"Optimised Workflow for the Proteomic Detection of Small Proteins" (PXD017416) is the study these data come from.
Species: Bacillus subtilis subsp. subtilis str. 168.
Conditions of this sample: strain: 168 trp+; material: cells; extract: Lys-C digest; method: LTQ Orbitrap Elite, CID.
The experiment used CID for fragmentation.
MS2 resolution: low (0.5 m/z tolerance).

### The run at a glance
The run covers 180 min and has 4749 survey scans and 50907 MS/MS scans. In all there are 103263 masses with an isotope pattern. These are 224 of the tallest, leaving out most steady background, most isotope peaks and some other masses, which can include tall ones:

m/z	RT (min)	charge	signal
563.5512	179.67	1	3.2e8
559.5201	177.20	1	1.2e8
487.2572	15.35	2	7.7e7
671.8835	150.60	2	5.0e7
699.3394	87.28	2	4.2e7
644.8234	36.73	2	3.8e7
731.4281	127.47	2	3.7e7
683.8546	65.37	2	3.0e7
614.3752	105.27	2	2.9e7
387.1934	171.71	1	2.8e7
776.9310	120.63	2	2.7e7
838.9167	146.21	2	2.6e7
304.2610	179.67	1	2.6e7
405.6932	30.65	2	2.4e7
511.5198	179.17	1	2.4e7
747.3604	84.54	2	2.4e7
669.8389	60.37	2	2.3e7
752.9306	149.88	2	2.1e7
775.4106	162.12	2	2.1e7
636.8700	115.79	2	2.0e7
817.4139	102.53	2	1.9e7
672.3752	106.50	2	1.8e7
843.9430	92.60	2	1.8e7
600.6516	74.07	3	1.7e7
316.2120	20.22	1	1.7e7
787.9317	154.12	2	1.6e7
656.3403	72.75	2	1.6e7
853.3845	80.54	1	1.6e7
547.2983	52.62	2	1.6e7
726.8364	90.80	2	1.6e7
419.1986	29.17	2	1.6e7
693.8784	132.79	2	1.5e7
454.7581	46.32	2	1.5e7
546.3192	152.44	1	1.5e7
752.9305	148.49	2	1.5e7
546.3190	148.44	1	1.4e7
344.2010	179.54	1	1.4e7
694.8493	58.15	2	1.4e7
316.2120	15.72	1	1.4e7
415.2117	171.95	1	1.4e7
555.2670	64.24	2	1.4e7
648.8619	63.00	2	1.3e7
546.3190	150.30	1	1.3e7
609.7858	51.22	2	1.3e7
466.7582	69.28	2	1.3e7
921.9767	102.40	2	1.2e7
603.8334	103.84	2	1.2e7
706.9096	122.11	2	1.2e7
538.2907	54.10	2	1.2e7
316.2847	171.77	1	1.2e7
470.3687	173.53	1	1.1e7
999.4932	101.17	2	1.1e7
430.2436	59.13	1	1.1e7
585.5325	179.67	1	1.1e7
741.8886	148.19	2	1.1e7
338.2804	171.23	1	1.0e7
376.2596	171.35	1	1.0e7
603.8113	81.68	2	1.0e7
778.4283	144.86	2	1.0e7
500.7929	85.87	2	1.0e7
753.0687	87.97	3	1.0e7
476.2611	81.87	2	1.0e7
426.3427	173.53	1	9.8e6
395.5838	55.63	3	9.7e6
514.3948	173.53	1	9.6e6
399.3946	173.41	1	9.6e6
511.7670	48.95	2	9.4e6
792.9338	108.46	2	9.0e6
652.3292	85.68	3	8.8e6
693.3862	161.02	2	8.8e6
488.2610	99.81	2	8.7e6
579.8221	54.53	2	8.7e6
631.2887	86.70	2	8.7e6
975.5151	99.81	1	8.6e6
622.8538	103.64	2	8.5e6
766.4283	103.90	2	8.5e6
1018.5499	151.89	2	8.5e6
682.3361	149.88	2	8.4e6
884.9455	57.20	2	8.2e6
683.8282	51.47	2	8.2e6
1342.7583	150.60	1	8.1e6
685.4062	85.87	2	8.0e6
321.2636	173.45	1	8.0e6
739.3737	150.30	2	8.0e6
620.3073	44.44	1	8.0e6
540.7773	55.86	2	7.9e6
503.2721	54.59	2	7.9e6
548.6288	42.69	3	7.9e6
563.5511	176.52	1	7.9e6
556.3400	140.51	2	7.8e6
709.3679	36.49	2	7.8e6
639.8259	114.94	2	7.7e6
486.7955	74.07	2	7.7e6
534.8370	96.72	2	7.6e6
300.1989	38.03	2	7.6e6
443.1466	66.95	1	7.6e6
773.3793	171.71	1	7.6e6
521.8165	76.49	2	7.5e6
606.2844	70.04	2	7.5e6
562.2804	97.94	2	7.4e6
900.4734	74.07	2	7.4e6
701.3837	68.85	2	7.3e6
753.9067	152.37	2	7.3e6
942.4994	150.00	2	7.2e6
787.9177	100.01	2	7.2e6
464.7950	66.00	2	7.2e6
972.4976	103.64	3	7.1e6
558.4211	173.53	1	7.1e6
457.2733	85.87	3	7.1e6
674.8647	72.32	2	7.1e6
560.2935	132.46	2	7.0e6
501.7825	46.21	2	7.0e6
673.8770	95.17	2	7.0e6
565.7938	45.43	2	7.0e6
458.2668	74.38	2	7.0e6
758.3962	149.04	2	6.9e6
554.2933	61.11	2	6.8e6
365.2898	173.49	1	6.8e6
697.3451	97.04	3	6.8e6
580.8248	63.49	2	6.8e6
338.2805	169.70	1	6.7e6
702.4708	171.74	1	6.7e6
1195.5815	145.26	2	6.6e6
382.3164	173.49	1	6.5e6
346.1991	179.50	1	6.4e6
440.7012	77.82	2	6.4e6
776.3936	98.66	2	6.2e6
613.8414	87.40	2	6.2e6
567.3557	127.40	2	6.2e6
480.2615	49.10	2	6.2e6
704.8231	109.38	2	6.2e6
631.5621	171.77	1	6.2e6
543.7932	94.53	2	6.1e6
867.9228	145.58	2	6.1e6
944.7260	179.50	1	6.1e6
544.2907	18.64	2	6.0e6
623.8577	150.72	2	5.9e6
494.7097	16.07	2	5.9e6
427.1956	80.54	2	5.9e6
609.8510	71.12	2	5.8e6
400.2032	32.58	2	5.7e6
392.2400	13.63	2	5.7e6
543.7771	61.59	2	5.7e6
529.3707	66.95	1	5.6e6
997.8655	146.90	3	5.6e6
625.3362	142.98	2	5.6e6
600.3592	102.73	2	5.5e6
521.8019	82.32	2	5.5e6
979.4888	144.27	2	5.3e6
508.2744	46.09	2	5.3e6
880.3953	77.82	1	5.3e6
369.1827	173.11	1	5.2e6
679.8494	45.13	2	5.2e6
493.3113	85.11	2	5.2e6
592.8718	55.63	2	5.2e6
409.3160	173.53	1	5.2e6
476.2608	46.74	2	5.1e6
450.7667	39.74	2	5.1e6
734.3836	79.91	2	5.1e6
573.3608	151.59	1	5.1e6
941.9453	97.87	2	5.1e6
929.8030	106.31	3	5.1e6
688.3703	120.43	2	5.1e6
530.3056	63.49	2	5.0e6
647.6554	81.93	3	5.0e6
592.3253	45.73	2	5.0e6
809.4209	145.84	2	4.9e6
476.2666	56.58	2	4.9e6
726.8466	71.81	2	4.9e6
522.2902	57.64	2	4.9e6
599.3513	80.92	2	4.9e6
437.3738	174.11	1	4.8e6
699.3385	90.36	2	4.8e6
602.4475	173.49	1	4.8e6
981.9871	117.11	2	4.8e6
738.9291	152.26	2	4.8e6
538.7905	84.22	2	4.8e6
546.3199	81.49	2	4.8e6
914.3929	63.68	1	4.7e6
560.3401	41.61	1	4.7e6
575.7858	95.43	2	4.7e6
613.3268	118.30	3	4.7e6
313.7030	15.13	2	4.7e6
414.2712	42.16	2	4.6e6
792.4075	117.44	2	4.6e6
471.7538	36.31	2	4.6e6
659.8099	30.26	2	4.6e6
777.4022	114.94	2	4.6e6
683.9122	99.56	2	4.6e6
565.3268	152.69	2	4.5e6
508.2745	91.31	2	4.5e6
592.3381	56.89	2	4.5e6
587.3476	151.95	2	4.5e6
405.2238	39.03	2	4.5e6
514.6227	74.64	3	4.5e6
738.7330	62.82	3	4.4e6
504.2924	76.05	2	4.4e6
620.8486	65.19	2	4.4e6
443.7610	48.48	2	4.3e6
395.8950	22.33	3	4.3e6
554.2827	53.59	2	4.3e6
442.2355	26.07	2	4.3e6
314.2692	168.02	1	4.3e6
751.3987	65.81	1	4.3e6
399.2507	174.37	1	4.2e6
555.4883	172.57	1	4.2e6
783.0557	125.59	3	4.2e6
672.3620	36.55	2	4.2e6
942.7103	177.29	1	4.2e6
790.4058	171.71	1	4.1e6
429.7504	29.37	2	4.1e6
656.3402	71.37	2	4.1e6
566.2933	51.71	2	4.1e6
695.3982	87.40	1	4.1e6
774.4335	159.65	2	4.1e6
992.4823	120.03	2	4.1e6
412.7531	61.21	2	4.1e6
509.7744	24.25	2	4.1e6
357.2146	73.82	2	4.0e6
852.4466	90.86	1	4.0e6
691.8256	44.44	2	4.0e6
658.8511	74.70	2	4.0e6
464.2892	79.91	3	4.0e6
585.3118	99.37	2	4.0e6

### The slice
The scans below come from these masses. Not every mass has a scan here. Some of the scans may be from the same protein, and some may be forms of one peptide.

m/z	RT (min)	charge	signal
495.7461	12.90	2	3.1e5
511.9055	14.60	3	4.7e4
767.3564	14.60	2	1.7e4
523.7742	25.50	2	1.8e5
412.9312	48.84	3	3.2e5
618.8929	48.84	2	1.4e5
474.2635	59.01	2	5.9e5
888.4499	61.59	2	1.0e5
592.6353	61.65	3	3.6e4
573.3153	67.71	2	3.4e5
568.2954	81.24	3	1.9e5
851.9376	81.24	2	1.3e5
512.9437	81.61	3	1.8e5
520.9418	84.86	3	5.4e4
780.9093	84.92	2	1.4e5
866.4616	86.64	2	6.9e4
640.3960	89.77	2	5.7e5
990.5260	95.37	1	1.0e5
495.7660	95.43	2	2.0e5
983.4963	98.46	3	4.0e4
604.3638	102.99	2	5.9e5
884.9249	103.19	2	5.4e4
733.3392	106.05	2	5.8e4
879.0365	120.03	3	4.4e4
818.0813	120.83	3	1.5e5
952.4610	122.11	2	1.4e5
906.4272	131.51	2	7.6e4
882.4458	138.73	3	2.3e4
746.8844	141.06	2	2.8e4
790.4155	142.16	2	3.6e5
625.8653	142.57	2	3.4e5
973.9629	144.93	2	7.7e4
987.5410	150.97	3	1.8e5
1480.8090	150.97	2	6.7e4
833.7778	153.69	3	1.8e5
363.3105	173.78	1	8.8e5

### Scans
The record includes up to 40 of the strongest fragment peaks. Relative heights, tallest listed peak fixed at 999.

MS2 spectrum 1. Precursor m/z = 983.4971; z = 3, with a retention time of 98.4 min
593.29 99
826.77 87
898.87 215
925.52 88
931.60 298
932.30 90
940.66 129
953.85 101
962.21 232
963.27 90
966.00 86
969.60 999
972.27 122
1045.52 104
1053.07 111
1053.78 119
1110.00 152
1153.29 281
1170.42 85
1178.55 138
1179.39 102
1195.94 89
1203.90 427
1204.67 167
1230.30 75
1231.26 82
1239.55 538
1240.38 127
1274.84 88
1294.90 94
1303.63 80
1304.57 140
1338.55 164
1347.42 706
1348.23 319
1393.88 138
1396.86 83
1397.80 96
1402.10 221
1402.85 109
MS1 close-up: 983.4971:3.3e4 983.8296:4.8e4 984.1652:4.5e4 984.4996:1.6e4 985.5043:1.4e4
Likeliest peptide: (carb)-LVSEATSLQGVTRTNVSSRYYPYGEK
Posterior probability: 35%
Protein: Penicillin-binding protein 3 (pbpC, P42971), if the peptide is right
Peaks accounted for: y24++ at 1347.42; y22++ at 1239.55; y21++ at 1203.90; y25+++ at 931.60; y20++ at 1153.29; b25++ at 1402.10; y19++ at 1110.00; b21++ at 1178.55; y18++ at 1053.07; y5 at 593.29; y25++ at 1396.86; y23++ at 1303.63; y22-H2O++ at 1230.30

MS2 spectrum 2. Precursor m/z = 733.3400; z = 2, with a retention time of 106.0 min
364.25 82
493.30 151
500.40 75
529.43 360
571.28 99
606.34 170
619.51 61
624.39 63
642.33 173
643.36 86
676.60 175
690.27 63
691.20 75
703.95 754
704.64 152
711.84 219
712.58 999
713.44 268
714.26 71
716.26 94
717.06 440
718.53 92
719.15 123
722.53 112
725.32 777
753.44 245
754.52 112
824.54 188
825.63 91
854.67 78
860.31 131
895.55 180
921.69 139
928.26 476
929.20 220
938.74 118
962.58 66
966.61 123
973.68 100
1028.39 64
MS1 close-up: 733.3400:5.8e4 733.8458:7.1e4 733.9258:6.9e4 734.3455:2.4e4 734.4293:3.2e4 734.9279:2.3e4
Likeliest peptide: (carb)-AQQEAAAFLEGC(cam)K
Posterior probability: 80%
Protein: Sirohydrochlorin ferrochelatase (sirB, O34632), if the peptide is right
Peaks accounted for: precursor-NH3++ at 725.32; b7 at 713.44; y6 at 753.44; y7 at 824.54; y8 at 895.55; y12++ at 676.60; b6 at 642.33; y5 at 606.34; y4 at 493.30; y9 at 966.61; y6 M+1 at 754.52; b9 at 973.68; b5 at 571.28; y7 M+1 at 825.63; b6 M+1 at 643.36; y3 at 364.25; b4 at 500.40; b7 M+1 at 714.26; b6-H2O at 624.39

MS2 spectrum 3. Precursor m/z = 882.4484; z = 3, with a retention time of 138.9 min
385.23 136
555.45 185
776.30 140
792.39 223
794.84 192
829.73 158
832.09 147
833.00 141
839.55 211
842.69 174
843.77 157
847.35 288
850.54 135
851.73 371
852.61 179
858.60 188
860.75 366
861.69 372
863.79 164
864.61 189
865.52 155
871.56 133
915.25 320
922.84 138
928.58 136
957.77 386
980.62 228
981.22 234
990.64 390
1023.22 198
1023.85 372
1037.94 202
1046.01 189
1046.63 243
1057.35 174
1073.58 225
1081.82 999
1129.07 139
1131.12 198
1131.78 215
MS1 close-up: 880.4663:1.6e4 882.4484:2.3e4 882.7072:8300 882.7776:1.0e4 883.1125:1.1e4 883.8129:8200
Likeliest peptide: (carb)-DLLVAMMIQNVQDRGGSHYVVEK
Posterior probability: 30%
Protein: Penicillin-binding protein 3 (pbpC, P42971), if the peptide is right
Peaks accounted for: y19++ at 1081.82; y7 at 861.69; y16++ at 915.25; y17++ at 980.62; y21+++ at 792.39; y10 at 1131.78; y20++ at 1131.12; y14++ at 794.84; b15++ at 864.61; y18++ at 1046.01; y15++ at 858.60; b5 at 555.45; b3 at 385.23

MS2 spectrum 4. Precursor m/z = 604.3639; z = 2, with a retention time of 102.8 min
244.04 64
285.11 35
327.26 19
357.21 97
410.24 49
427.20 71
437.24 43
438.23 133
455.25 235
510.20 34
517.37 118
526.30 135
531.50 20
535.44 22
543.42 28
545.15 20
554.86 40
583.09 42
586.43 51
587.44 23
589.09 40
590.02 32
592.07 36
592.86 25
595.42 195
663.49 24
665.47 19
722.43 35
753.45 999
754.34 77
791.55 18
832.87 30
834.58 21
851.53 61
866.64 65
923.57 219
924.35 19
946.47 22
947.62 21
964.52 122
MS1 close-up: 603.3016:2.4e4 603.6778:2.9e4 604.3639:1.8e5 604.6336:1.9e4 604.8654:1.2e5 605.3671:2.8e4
Likeliest peptide: VGQGLPLWLPK
Posterior probability: 99%
Protein: Threonine--tRNA ligase 1 (thrS, P18255)
Peaks accounted for: y6 at 753.45; b5 at 455.25; y8 at 923.57; precursor-H2O++ at 595.42; y4-NH3 or y9++ at 526.30; b5-NH3 at 438.23; b9 at 964.52; y3 at 357.21; y6 M+1 at 754.34; a5 at 427.20; y7 at 866.64; y2 at 244.04; b8 at 851.53; b5-H2O at 437.24; y10++ at 554.86; b3 at 285.11; y4 at 543.42; b9-H2O at 946.47; b8-NH3 at 834.58; b7 at 665.47

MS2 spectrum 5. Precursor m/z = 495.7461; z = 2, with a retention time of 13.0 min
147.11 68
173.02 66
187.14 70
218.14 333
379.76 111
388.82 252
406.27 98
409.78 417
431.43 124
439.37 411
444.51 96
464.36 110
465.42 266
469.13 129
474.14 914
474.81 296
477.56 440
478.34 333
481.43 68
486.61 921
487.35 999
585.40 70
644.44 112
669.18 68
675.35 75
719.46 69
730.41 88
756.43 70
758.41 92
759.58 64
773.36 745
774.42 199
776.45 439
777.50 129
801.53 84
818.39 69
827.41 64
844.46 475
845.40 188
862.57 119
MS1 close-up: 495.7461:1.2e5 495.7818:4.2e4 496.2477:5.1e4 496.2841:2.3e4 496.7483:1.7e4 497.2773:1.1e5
Likeliest peptide: (carb)-EVSREEAK
Posterior probability: 85%
Protein: Threonine--tRNA ligase 1 (thrS, P18255)
Peaks accounted for: precursor-H2O++ at 486.61; b6 at 773.36; b7 at 844.46; y7++ at 409.78; y2 at 218.14; b6 M+1 at 774.42; b7 M+1 at 845.40; b5 at 644.44; y7-NH3 at 801.53; b6-NH3 at 756.43; y6 at 719.46; y7 at 818.39; y1 at 147.11; b1 at 173.02; b7-NH3 at 827.41

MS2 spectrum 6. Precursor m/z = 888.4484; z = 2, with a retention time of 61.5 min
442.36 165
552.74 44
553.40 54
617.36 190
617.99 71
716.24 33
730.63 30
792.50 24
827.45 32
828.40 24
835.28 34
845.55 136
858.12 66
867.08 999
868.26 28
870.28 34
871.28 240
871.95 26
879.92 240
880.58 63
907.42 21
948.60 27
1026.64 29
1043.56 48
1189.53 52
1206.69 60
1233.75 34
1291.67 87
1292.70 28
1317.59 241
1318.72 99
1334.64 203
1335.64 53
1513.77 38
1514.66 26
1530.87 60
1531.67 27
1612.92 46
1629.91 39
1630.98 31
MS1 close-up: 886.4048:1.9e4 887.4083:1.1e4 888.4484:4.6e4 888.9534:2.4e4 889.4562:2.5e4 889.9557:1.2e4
Likeliest peptide: (carb)-GVVEDERGSAYQPVVK
Posterior probability: 85%
Protein: Penicillin-binding protein 3 (pbpC, P42971)
Peaks accounted for: b12-NH3 at 1317.59; b12 at 1334.64; y11++ at 617.36; y4 at 442.36; b12-NH3 M+1 at 1318.72; b11 at 1206.69; b14 at 1530.87; y5-NH3 at 553.40; b12 M+1 at 1335.64; b11-NH3 at 1189.53; b10 at 1043.56; b15-NH3 at 1612.92; b15 at 1629.91; b14-NH3 at 1513.77; y11 at 1233.75; b15 M+1 at 1630.98; b10-NH3 at 1026.64; y9 at 948.60; b14 M+1 at 1531.67; b14-NH3 M+1 at 1514.66

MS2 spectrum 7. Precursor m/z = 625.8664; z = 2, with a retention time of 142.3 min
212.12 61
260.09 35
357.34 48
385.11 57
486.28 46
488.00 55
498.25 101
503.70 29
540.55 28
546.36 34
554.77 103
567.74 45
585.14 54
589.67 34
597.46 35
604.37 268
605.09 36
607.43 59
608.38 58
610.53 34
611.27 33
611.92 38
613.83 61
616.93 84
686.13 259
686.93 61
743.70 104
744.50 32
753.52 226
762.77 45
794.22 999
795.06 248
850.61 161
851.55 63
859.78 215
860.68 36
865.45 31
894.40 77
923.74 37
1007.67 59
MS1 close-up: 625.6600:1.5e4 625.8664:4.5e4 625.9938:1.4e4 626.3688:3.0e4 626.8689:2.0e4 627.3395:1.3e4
Compared with scan 4, this peptide measures about 43.01 Da heavier. The peaks in common include that scan's y6, y8 and y10++. Moved by the same mass: scan 4's b5 to 498.25, b8 to 894.40, b9 to 1007.67.
Likeliest peptide: (carb)-VGQGLPLWLPK
Posterior probability: 90%
Protein: Threonine--tRNA ligase 1 (thrS, P18255)
Peaks accounted for: y6 at 753.52; y10++ at 554.77; b5 at 498.25; precursor-H2O++ at 616.93; b8 at 894.40; b9 at 1007.67; b4 at 385.11; y8 at 923.74

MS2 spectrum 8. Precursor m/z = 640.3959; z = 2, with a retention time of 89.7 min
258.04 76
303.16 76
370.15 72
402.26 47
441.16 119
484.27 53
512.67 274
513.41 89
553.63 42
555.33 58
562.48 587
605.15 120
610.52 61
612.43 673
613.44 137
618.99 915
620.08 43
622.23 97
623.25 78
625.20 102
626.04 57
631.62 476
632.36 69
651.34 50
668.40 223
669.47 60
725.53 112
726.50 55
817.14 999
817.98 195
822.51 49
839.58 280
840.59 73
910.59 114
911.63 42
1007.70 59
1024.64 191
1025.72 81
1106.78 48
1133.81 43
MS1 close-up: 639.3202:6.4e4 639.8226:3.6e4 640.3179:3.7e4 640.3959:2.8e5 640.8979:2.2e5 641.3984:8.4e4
Likeliest peptide: (carb)-IVNANLPIVRK
Posterior probability: 90%
Protein: Threonine--tRNA ligase 1 (thrS, P18255)
Peaks accounted for: y5 at 612.43; y10++ at 562.48; precursor-H2O++ at 631.62; y7 at 839.58; y9++ at 512.67; b6 at 668.40; y9 at 1024.64; y5 M+1 at 613.44; b4 at 441.16; y8 at 910.59; y6 at 725.53; y9 M+1 at 1025.72; y2 at 303.16; y7 M+1 at 840.59; b3 at 370.15; b6 M+1 at 669.47; y9-NH3 at 1007.70; b5 at 555.33; y6 M+1 at 726.50; b6-NH3 at 651.34; y7-NH3 at 822.51; y10-NH3 at 1106.78; y3 at 402.26; b10 at 1133.81; y8 M+1 at 911.63

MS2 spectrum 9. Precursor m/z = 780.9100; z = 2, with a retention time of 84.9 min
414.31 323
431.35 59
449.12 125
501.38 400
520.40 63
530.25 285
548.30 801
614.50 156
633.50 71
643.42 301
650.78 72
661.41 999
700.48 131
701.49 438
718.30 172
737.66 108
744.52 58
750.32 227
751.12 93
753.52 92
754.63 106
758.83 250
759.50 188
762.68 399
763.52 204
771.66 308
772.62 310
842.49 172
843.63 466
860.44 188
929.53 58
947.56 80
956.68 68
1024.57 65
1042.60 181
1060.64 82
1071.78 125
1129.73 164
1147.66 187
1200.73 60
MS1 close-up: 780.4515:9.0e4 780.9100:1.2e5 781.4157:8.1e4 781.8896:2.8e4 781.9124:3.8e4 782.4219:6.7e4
Likeliest peptide: GTTTEDIAASISPGLK
Posterior probability: 99%
Protein: Threonine--tRNA ligase 1 (thrS, P18255)
Peaks accounted for: y9 at 843.63; y7 at 701.49; y5 at 501.38; y4 at 414.31; precursor-H2O++ at 771.66; b9 at 860.44; b12 at 1147.66; b11-H2O at 1042.60; b7 at 718.30; b9-H2O at 842.49; y6 at 614.50; b7-H2O at 700.48; y11 at 1071.78; b11 at 1060.64; b10 at 947.56; y10 at 956.68; y12 at 1200.73; b10-H2O at 929.53

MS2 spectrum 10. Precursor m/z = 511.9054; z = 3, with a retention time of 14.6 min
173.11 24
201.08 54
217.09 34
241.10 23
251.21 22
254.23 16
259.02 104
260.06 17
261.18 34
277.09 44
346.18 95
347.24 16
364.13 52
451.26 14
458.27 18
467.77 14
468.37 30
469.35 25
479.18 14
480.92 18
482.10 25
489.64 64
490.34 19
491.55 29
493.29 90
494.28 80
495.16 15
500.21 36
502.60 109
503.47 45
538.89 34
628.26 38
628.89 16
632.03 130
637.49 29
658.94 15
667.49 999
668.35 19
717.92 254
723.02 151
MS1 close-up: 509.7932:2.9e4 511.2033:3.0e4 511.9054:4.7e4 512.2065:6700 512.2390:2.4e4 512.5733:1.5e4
Likeliest peptide: VTAGEVDKDDQDNK
Posterior probability: 90%
Protein: Penicillin-binding protein 3 (pbpC, P42971)
Peaks accounted for: y12++ at 667.49; y13++ at 717.92; y11++ at 632.03; b2 at 201.08; y2 at 261.18; y9++ at 538.89; b12++ at 637.49; a2 at 173.11

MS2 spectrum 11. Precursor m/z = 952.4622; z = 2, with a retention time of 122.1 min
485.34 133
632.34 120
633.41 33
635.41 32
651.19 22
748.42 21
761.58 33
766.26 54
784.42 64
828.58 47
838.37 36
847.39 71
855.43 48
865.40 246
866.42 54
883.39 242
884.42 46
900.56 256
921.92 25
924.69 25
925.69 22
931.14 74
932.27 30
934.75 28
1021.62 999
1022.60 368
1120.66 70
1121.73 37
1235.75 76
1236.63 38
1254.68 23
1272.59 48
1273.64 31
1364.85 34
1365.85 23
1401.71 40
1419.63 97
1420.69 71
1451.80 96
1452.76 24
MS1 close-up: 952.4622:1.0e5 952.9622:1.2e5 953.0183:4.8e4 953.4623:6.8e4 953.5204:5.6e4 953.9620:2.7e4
Likeliest peptide: TFGFSEDVPYEFPIQK
Posterior probability: 99%
Protein: Penicillin-binding protein 3 (pbpC, P42971)
Peaks accounted for: y8 at 1021.62; y8 M+1 at 1022.60; b8-H2O at 865.40; b8 at 883.39; y4 at 485.34; y5 at 632.34; b12 at 1419.63; y12 at 1451.80; y10 at 1235.75; b12 M+1 at 1420.69; y9 at 1120.66; b7 at 784.42; b7-H2O at 766.26; b11 at 1272.59; a8 at 855.43; y14++ at 828.58; b8 M+1 at 884.42; b12-H2O at 1401.71; y10 M+1 at 1236.63; y9 M+1 at 1121.73; y11 at 1364.85; y5 M+1 at 633.41; y6 at 761.58; b11 M+1 at 1273.64; y12 M+1 at 1452.76; y11 M+1 at 1365.85; b11-H2O at 1254.68; b6-H2O at 651.19

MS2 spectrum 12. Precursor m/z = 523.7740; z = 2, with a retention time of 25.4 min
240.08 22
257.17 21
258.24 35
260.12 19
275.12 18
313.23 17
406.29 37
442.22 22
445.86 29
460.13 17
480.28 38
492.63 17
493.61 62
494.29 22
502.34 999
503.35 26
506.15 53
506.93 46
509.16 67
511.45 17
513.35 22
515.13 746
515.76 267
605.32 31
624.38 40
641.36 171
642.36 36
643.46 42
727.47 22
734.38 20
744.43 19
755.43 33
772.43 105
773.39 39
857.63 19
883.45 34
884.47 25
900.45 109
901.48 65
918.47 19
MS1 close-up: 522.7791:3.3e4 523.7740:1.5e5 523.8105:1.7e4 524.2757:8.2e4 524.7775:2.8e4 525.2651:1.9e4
Likeliest peptide: (carb)-IREAQMQK
Posterior probability: 85%
Protein: Threonine--tRNA ligase 1 (thrS, P18255)
Peaks accounted for: precursor-H2O++ at 515.13; b5 at 641.36; b7 at 900.45; b6 at 772.43; b7 M+1 at 901.48; b5-NH3 at 624.38; b6 M+1 at 773.39; y3 at 406.29; b5 M+1 at 642.36; y2-NH3 at 258.24; b7-NH3 at 883.45; b6-NH3 at 755.43; y5 at 605.32; y7++ at 445.86; b7-NH3 M+1 at 884.47; b3 at 442.22; b4 at 513.35; b2 at 313.23

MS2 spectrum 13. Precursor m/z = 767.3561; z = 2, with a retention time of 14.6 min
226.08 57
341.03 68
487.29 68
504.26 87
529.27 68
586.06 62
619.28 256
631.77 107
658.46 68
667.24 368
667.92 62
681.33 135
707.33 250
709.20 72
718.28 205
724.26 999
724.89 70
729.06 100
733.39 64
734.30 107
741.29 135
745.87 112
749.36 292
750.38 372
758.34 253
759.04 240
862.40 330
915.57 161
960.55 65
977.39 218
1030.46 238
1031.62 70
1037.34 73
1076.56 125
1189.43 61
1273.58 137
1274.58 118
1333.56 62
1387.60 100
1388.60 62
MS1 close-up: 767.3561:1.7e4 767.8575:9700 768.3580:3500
Same neutral mass as scan 10, at another charge and at about the same time. The peaks in common include that scan's y11++, y12++ and y13++.
Likeliest peptide: VTAGEVDKDDQDNK
Posterior probability: 99%
Protein: Penicillin-binding protein 3 (pbpC, P42971)
Peaks accounted for: y12++ at 667.24; y7 at 862.40; y5 at 619.28; precursor-H2O++ at 758.34; b10 at 1030.46; y8 at 977.39; y13++ at 718.28; b9 at 915.57; b12 at 1273.58; y9 at 1076.56; b12 M+1 at 1274.58; y11++ at 631.77; y6 at 734.30; b13 at 1387.60; y4 at 504.26; b10 M+1 at 1031.62; y12-H2O++ at 658.46; y4-NH3 at 487.29; a6 at 529.27; b13 M+1 at 1388.60; y12 at 1333.56

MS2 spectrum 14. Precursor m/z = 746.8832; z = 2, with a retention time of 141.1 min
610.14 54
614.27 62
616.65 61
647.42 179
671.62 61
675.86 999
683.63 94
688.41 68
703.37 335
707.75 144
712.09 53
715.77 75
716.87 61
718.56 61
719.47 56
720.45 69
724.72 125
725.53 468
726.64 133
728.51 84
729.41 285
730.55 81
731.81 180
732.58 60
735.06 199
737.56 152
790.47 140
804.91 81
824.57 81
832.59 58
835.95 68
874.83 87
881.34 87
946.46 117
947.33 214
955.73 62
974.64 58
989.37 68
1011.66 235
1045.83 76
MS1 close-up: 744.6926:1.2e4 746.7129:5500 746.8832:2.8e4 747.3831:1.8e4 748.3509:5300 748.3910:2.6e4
Likeliest peptide: (carb)-VGPANPFTYVWAK
Posterior probability: 30%
Protein: Uncharacterized protein YlbL (ylbL, O34470), if the peptide is right
Peaks accounted for: y12++ at 675.86; y8 at 1011.66; y11++ at 647.42

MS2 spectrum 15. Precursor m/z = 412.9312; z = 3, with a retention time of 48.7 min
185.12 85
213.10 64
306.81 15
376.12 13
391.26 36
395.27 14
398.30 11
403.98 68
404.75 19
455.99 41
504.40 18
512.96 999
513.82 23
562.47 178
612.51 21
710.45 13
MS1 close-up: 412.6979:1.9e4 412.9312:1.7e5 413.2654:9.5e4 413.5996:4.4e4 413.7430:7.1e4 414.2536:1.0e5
Relative to scan 8, the neutral mass is about 43.01 Da lighter. Shared peaks include that scan's y5, y9++ and y10++. Moved by the same mass: scan 8's b4 to 398.30.
Likeliest peptide: IVNANLPIVRK
Posterior probability: 99%
Protein: Threonine--tRNA ligase 1 (thrS, P18255)
Peaks accounted for: y9++ at 512.96; y10++ at 562.47; a2 at 185.12; b2 at 213.10; y8++ at 455.99; y5 at 612.51; b4 at 398.30

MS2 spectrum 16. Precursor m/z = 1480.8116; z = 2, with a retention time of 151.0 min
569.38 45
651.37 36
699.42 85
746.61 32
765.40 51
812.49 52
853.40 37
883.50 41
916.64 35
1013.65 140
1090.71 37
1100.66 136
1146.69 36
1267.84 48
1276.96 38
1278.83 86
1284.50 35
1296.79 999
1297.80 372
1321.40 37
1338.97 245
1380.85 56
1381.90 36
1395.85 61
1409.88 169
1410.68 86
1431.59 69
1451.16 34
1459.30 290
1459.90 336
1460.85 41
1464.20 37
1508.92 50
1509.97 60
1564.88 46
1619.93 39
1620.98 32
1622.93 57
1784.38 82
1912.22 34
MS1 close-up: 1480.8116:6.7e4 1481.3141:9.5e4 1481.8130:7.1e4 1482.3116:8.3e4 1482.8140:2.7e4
Likeliest peptide: (carb)-GALPTWLAPVQFQVIPVSPAVHLDYAK
Posterior probability: 35%
Protein: Threonine--tRNA ligase 1 (thrS, P18255), if the peptide is right
Peaks accounted for: y12 at 1296.79; y12 M+1 at 1297.80; y24++ at 1338.97; y13 at 1409.88; y9 at 1013.65; y10 at 1100.66; y13 M+1 at 1410.68; y12-H2O at 1278.83; y14 at 1508.92; y15-NH3 at 1619.93; b8 at 853.40; b6-H2O at 651.37; y21++ at 1146.69; y8 at 916.64; y17 at 1912.22; y15-NH3 M+1 at 1620.98; y6 at 746.61

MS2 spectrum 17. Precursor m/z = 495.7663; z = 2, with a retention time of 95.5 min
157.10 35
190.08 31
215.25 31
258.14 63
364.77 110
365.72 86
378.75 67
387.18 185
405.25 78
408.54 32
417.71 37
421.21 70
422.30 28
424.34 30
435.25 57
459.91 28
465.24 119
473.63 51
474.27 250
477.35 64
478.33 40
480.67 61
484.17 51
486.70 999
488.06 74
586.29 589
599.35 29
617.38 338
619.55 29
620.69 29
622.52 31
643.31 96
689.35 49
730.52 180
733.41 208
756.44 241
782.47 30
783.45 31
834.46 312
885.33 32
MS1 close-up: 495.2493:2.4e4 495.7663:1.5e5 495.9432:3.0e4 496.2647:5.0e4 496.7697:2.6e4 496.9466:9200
Likeliest peptide: (carb)-ITFPDGAVK
Posterior probability: 90%
Protein: Threonine--tRNA ligase 1 (thrS, P18255)
Peaks accounted for: precursor-H2O++ at 486.70; y6 at 586.29; b5 at 617.38; y8 at 834.46; a4 at 474.27; y7 at 733.41; b3-H2O at 387.18; b3 at 405.25; b2 at 258.14; y8++ at 417.71; b1 at 157.10; b5-H2O at 599.35

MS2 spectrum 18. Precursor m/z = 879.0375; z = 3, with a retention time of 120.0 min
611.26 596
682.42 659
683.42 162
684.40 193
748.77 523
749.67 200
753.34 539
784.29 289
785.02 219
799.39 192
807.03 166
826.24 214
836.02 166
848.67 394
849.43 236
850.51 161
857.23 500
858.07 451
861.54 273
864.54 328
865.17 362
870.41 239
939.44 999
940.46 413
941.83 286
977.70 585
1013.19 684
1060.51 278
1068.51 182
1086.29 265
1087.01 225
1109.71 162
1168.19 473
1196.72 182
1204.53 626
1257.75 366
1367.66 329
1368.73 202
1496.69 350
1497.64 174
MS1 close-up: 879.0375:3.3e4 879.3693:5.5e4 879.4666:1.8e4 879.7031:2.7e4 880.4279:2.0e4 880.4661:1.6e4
Likeliest peptide: (carb)-EAMDEIGHDYYEAEGEAAFYGPK
Posterior probability: 40%
Protein: Threonine--tRNA ligase 1 (thrS, P18255), if the peptide is right
Peaks accounted for: y9 at 939.44; b18++ at 1013.19; y6 at 682.42; b10 at 1204.53; y5 at 611.26; b17++ at 977.70; y7 at 753.34; b12++ at 748.77; b20++ at 1168.19; y9 M+1 at 940.46; b14++ at 848.67; b12 at 1496.69; b11 at 1367.66; b13++ at 784.29; b16++ at 941.83; b19++ at 1086.29; b11 M+1 at 1368.73; b11++ at 684.40; y21++ or b21++ at 1196.72; y10 at 1068.51; b12 M+1 at 1497.64; y6 M+1 at 683.42

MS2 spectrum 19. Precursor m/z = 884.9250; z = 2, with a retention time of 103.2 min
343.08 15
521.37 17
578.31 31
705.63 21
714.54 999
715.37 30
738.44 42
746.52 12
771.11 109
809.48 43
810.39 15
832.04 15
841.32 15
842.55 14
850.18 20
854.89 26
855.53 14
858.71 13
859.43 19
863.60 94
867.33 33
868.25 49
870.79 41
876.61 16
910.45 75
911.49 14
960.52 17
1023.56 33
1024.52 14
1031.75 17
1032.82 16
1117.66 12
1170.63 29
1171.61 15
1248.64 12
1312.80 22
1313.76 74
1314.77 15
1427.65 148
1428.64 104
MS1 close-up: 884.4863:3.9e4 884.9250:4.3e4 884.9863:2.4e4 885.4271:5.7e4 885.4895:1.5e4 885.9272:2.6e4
Likeliest peptide: EVIPC(cam)FLTAC(cam)GPNYK
Posterior probability: 99%
Protein: Sirohydrochlorin ferrochelatase (sirB, O34632)
Peaks accounted for: y12++ at 714.54; y12 at 1427.65; y13++ at 771.11; y12 M+1 at 1428.64; y8 at 910.45; y11-NH3 at 1313.76; y7 at 809.48; y6 at 738.44; y9 at 1023.56; y5 at 578.31; y10 at 1170.63; y12-H2O++ at 705.63; y4 at 521.37; b8 at 960.52; y11-NH3 M+1 at 1314.77; y7 M+1 at 810.39; y10 M+1 at 1171.61; y9 M+1 at 1024.52; y8 M+1 at 911.49; b11 at 1248.64

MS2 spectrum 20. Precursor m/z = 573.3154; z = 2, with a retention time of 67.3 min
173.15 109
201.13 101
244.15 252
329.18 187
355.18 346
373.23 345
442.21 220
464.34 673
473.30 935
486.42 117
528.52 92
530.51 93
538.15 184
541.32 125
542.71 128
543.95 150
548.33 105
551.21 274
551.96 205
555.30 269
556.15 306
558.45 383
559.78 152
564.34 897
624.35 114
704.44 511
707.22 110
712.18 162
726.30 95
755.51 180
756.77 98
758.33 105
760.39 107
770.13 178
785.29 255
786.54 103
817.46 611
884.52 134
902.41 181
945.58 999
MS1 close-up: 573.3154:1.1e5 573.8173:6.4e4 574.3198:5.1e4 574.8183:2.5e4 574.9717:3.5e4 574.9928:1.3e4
Likeliest peptide: TVQIMSIEPK
Posterior probability: 99%
Protein: Penicillin-binding protein 3 (pbpC, P42971)
Peaks accounted for: y8 at 945.58; y8++ at 473.30; precursor-H2O++ at 564.34; y7 at 817.46; y6 at 704.44; y3-H2O at 355.18; y3 at 373.23; b5-H2O or y5-H2O at 555.30; y2 at 244.15; b4 at 442.21; b3 at 329.18; b8 at 902.41; b7-H2O at 755.51; b8-H2O at 884.52; y4 at 486.42; a2 at 173.15; b2 at 201.13

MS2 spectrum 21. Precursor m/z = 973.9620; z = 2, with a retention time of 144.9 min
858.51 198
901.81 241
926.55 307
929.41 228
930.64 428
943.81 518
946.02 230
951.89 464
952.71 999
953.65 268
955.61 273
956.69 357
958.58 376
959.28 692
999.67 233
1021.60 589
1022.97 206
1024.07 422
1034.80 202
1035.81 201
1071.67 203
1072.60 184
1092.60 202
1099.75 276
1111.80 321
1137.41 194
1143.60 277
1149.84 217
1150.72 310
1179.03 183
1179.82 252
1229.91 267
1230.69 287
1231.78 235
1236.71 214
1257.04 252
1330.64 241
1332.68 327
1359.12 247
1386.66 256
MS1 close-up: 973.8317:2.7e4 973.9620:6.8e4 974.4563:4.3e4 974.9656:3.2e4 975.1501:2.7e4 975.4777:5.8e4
Likeliest peptide: no peptide assigned

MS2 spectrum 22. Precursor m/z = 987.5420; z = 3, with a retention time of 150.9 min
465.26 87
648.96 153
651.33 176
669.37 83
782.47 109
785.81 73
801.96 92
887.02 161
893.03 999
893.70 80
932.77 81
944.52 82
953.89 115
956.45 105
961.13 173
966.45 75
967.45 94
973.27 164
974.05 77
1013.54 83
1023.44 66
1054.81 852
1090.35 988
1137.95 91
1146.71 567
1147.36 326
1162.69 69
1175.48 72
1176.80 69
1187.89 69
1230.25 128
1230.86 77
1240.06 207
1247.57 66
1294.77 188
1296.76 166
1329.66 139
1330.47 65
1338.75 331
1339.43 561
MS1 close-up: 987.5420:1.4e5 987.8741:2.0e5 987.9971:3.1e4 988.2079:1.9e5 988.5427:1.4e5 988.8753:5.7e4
Likeliest peptide: (carb)-GALPTWLAPVQFQVIPVSPAVHLDYAK
Posterior probability: 35%
Protein: Threonine--tRNA ligase 1 (thrS, P18255), if the peptide is right
Peaks accounted for: y20++ at 1090.35; y19++ at 1054.81; y21++ at 1146.71; y24++ at 1338.75; y22++ at 1240.06; b6-H2O at 651.33; y12 at 1296.76; y12++ at 648.96; b7 at 782.47; y17++ at 956.45; b5-H2O at 465.26; b6 at 669.37; y9 at 1013.54; y22-H2O++ at 1230.86; b22++ at 1176.80; b19++ at 1023.44

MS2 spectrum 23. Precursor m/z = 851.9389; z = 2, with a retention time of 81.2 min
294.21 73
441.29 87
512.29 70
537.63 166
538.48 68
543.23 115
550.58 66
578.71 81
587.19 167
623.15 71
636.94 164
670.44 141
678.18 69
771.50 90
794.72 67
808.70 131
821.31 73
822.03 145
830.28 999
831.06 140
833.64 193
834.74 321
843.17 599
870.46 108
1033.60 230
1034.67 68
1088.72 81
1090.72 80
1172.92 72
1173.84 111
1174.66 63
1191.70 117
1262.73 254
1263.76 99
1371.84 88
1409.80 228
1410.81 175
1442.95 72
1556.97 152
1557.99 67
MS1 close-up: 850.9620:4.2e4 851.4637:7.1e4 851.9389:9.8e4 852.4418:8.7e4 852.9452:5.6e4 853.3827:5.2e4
Likeliest peptide: NQMLQRVYGTAFFK
Posterior probability: 99%
Protein: Threonine--tRNA ligase 1 (thrS, P18255)
Peaks accounted for: precursor-H2O++ at 843.17; b11 at 1262.73; b8 at 1033.60; b12 at 1409.80; y7 at 833.64; b12 M+1 at 1410.81; b13 at 1556.97; y6 at 670.44; b10 at 1191.70; b7 at 870.46; b11 M+1 at 1263.76; b6 at 771.50; y3 at 441.29; y9 at 1088.72; b9 at 1090.72; y2 at 294.21; y12-H2O at 1442.95; y4 at 512.29; b8 M+1 at 1034.67; b13 M+1 at 1557.99

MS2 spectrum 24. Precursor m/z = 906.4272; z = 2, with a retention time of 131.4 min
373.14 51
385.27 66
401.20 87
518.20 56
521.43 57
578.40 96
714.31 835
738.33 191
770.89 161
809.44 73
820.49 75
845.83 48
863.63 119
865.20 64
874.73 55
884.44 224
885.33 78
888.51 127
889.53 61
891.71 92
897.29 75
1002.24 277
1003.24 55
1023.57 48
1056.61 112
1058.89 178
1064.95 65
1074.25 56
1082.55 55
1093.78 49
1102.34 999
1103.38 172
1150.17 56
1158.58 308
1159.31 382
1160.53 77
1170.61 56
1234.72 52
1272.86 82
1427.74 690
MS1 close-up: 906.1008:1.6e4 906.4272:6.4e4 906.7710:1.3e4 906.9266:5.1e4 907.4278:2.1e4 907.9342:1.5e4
Compared with scan 19, the neutral mass is about 43.00 Da heavier. The peaks in common include that scan's y5, y6, y7, y9, y10, y12, y12++ and y13++.
Likeliest peptide: (carb)-EVIPC(cam)FLTAC(cam)GPNYK
Posterior probability: 85%
Protein: Sirohydrochlorin ferrochelatase (sirB, O34632)
Peaks accounted for: y12++ at 714.31; y12 at 1427.74; b7-H2O at 884.44; y6 at 738.33; y13++ at 770.89; b9-H2O at 1056.61; y5 at 578.40; b7-H2O M+1 at 885.33; y14++ at 820.49; y7 at 809.44; b3 at 385.27; y4 at 521.43; y10 at 1170.61; b10 at 1234.72; y9 at 1023.57

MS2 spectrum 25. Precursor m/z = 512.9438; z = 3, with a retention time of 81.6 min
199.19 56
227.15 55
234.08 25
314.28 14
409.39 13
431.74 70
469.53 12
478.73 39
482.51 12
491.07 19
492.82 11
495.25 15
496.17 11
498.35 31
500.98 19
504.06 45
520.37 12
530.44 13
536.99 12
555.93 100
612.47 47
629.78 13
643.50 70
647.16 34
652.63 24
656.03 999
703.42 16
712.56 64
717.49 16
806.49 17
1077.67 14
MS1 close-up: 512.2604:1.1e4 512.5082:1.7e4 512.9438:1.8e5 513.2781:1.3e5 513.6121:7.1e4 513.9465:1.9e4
Likeliest peptide: LLSLAGAYWRGDSK
Posterior probability: 90%
Protein: Threonine--tRNA ligase 1 (thrS, P18255)
Peaks accounted for: y12++ at 656.03; y10++ at 555.93; b12-H2O++ at 643.50; y13++ at 712.56; a2 at 199.19; b2 at 227.15; y11++ at 612.47; b5 at 498.35; y2 at 234.08; b12++ at 652.63

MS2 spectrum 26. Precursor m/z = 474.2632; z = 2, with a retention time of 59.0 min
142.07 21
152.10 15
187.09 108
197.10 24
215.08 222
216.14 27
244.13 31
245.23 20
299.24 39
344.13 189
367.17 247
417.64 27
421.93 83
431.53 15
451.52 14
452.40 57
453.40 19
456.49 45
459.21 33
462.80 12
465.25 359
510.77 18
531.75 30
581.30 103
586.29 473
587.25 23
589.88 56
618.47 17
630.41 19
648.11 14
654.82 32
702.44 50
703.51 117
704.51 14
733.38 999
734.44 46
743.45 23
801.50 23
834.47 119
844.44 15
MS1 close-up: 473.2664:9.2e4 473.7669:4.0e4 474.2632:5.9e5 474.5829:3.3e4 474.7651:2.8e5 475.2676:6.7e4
Against scan 17, the neutral mass is about 43.01 Da lighter. The peaks in common include scan 17's y6, y7, y8 and y8++. Moved by the same mass: scan 17's b2 to 215.08.
Likeliest peptide: ITFPDGAVK
Posterior probability: 99%
Protein: Threonine--tRNA ligase 1 (thrS, P18255)
Peaks accounted for: y7 at 733.38; y6 at 586.29; precursor-H2O++ at 465.25; y7++ at 367.17; b2 at 215.08; b3-H2O at 344.13; y8 at 834.47; a2 at 187.09; b7 at 702.44; y7 M+1 at 734.44; y3-H2O at 299.24; b4 at 459.21; y8++ at 417.64; b2-H2O at 197.10; y6 M+1 at 587.25; b8 at 801.50

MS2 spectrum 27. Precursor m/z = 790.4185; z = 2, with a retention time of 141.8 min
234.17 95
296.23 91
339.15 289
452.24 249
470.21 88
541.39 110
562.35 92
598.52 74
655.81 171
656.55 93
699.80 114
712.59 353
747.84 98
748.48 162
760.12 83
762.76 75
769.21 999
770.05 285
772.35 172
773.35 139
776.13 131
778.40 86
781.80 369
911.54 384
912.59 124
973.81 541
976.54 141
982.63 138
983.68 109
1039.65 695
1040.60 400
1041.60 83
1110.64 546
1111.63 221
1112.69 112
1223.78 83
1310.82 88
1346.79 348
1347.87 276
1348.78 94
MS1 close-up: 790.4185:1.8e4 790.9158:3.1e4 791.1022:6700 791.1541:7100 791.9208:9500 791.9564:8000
Compared with scan 25, the neutral mass is about 43.01 Da heavier. Shared peaks include that scan's y2 and y13++. Shifted by that mass: that scan's b5 to 541.39.
Likeliest peptide: (carb)-LLSLAGAYWRGDSK
Posterior probability: 85%
Protein: Threonine--tRNA ligase 1 (thrS, P18255)
Peaks accounted for: y9 at 1039.65; y10 at 1110.64; y9 M+1 at 1040.60; y7 at 911.54; precursor-H2O++ at 781.80; y13++ at 712.59; b12 at 1346.79; b3-H2O at 339.15; b12 M+1 at 1347.87; b4-H2O at 452.24; y10 M+1 at 1111.63; y6 at 748.48; y8 at 982.63; y7 M+1 at 912.59; b5 at 541.39; y8 M+1 at 983.68; y2 at 234.17; y5 at 562.35; y12 at 1310.82; y11 at 1223.78; b6 at 598.52

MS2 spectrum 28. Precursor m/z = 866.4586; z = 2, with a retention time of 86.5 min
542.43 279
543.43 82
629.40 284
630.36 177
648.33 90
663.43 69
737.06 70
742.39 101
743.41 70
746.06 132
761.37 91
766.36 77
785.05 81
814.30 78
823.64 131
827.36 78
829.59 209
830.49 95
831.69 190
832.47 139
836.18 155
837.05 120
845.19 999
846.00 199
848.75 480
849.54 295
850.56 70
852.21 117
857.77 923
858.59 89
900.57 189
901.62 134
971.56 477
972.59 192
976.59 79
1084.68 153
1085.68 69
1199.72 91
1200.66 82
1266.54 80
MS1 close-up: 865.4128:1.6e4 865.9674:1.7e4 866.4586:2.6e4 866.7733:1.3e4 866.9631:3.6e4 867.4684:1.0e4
Likeliest peptide: (carb)-GTTTEDIAASISPGLKK
Posterior probability: 45%
Protein: Threonine--tRNA ligase 1 (thrS, P18255), if the peptide is right
Peaks accounted for: precursor-H2O++ at 857.77; y10 at 971.56; y6 at 629.40; y5 at 542.43; y8 at 829.59; y10 M+1 at 972.59; y9 at 900.57; y11 at 1084.68; y9 M+1 at 901.62; y7 at 742.39; y8 M+1 at 830.49; b7 at 761.37; y12 at 1199.72; b6 at 648.33; y12 M+1 at 1200.66; y5 M+1 at 543.43; b8-H2O at 814.30; y11 M+1 at 1085.68

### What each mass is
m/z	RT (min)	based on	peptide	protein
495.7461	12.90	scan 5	(carb)-EVSREEAK	thrS
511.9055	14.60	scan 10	VTAGEVDKDDQDNK	pbpC
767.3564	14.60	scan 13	VTAGEVDKDDQDNK	pbpC
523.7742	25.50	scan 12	(carb)-IREAQMQK	thrS
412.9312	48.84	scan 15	IVNANLPIVRK	thrS
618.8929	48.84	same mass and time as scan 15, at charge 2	IVNANLPIVRK	thrS
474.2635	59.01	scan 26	ITFPDGAVK	thrS
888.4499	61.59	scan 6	(carb)-GVVEDERGSAYQPVVK	pbpC
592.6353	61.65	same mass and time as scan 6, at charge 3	(carb)-GVVEDERGSAYQPVVK	pbpC
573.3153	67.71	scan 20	TVQIMSIEPK	pbpC
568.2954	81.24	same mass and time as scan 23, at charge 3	NQMLQRVYGTAFFK	thrS
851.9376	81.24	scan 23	NQMLQRVYGTAFFK	thrS
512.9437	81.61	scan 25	LLSLAGAYWRGDSK	thrS
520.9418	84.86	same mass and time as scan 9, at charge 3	GTTTEDIAASISPGLK	thrS
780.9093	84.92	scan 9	GTTTEDIAASISPGLK	thrS
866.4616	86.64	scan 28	(carb)-GTTTEDIAASISPGLKK (only a guess)	thrS, if the peptide is right
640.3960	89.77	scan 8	(carb)-IVNANLPIVRK	thrS
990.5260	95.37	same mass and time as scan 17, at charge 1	(carb)-ITFPDGAVK	thrS
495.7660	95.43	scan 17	(carb)-ITFPDGAVK	thrS
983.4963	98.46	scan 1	(carb)-LVSEATSLQGVTRTNVSSRYYPYGEK (only a guess)	pbpC, if the peptide is right
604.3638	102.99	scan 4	VGQGLPLWLPK	thrS
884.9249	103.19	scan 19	EVIPC(cam)FLTAC(cam)GPNYK	sirB
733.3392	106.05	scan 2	(carb)-AQQEAAAFLEGC(cam)K (uncertain)	sirB, if the peptide is right
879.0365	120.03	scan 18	(carb)-EAMDEIGHDYYEAEGEAAFYGPK (only a guess)	thrS, if the peptide is right
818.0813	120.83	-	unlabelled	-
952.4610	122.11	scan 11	TFGFSEDVPYEFPIQK	pbpC
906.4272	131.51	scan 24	(carb)-EVIPC(cam)FLTAC(cam)GPNYK	sirB
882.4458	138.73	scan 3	(carb)-DLLVAMMIQNVQDRGGSHYVVEK (only a guess)	pbpC, if the peptide is right
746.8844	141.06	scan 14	(carb)-VGPANPFTYVWAK (only a guess)	ylbL, if the peptide is right
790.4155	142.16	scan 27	(carb)-LLSLAGAYWRGDSK	thrS
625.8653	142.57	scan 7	(carb)-VGQGLPLWLPK	thrS
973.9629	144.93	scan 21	unlabelled	-
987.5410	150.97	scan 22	(carb)-GALPTWLAPVQFQVIPVSPAVHLDYAK (only a guess)	thrS, if the peptide is right
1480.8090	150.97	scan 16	(carb)-GALPTWLAPVQFQVIPVSPAVHLDYAK (only a guess)	thrS, if the peptide is right
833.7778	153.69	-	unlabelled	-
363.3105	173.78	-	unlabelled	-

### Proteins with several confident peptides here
- Scans 4, 5, 7, 8, 9, 12, 15, 17, 23, 25, 26 and 27: 8 peptides of Threonine--tRNA ligase 1 (thrS, P18255). These scans cover residues 7-15, 20-35, 130-148, 200-227, 262-272 and 591-598 of its 643 residues. Scans 16, 18, 22 and 28 may belong here too.
- Scans 6, 10, 11, 13 and 20: 4 peptides of Penicillin-binding protein 3 (pbpC, P42971). These scans cover residues 81-94, 149-158, 492-507 and 586-601 of its 668 residues. Scans 1 and 3 may belong here too.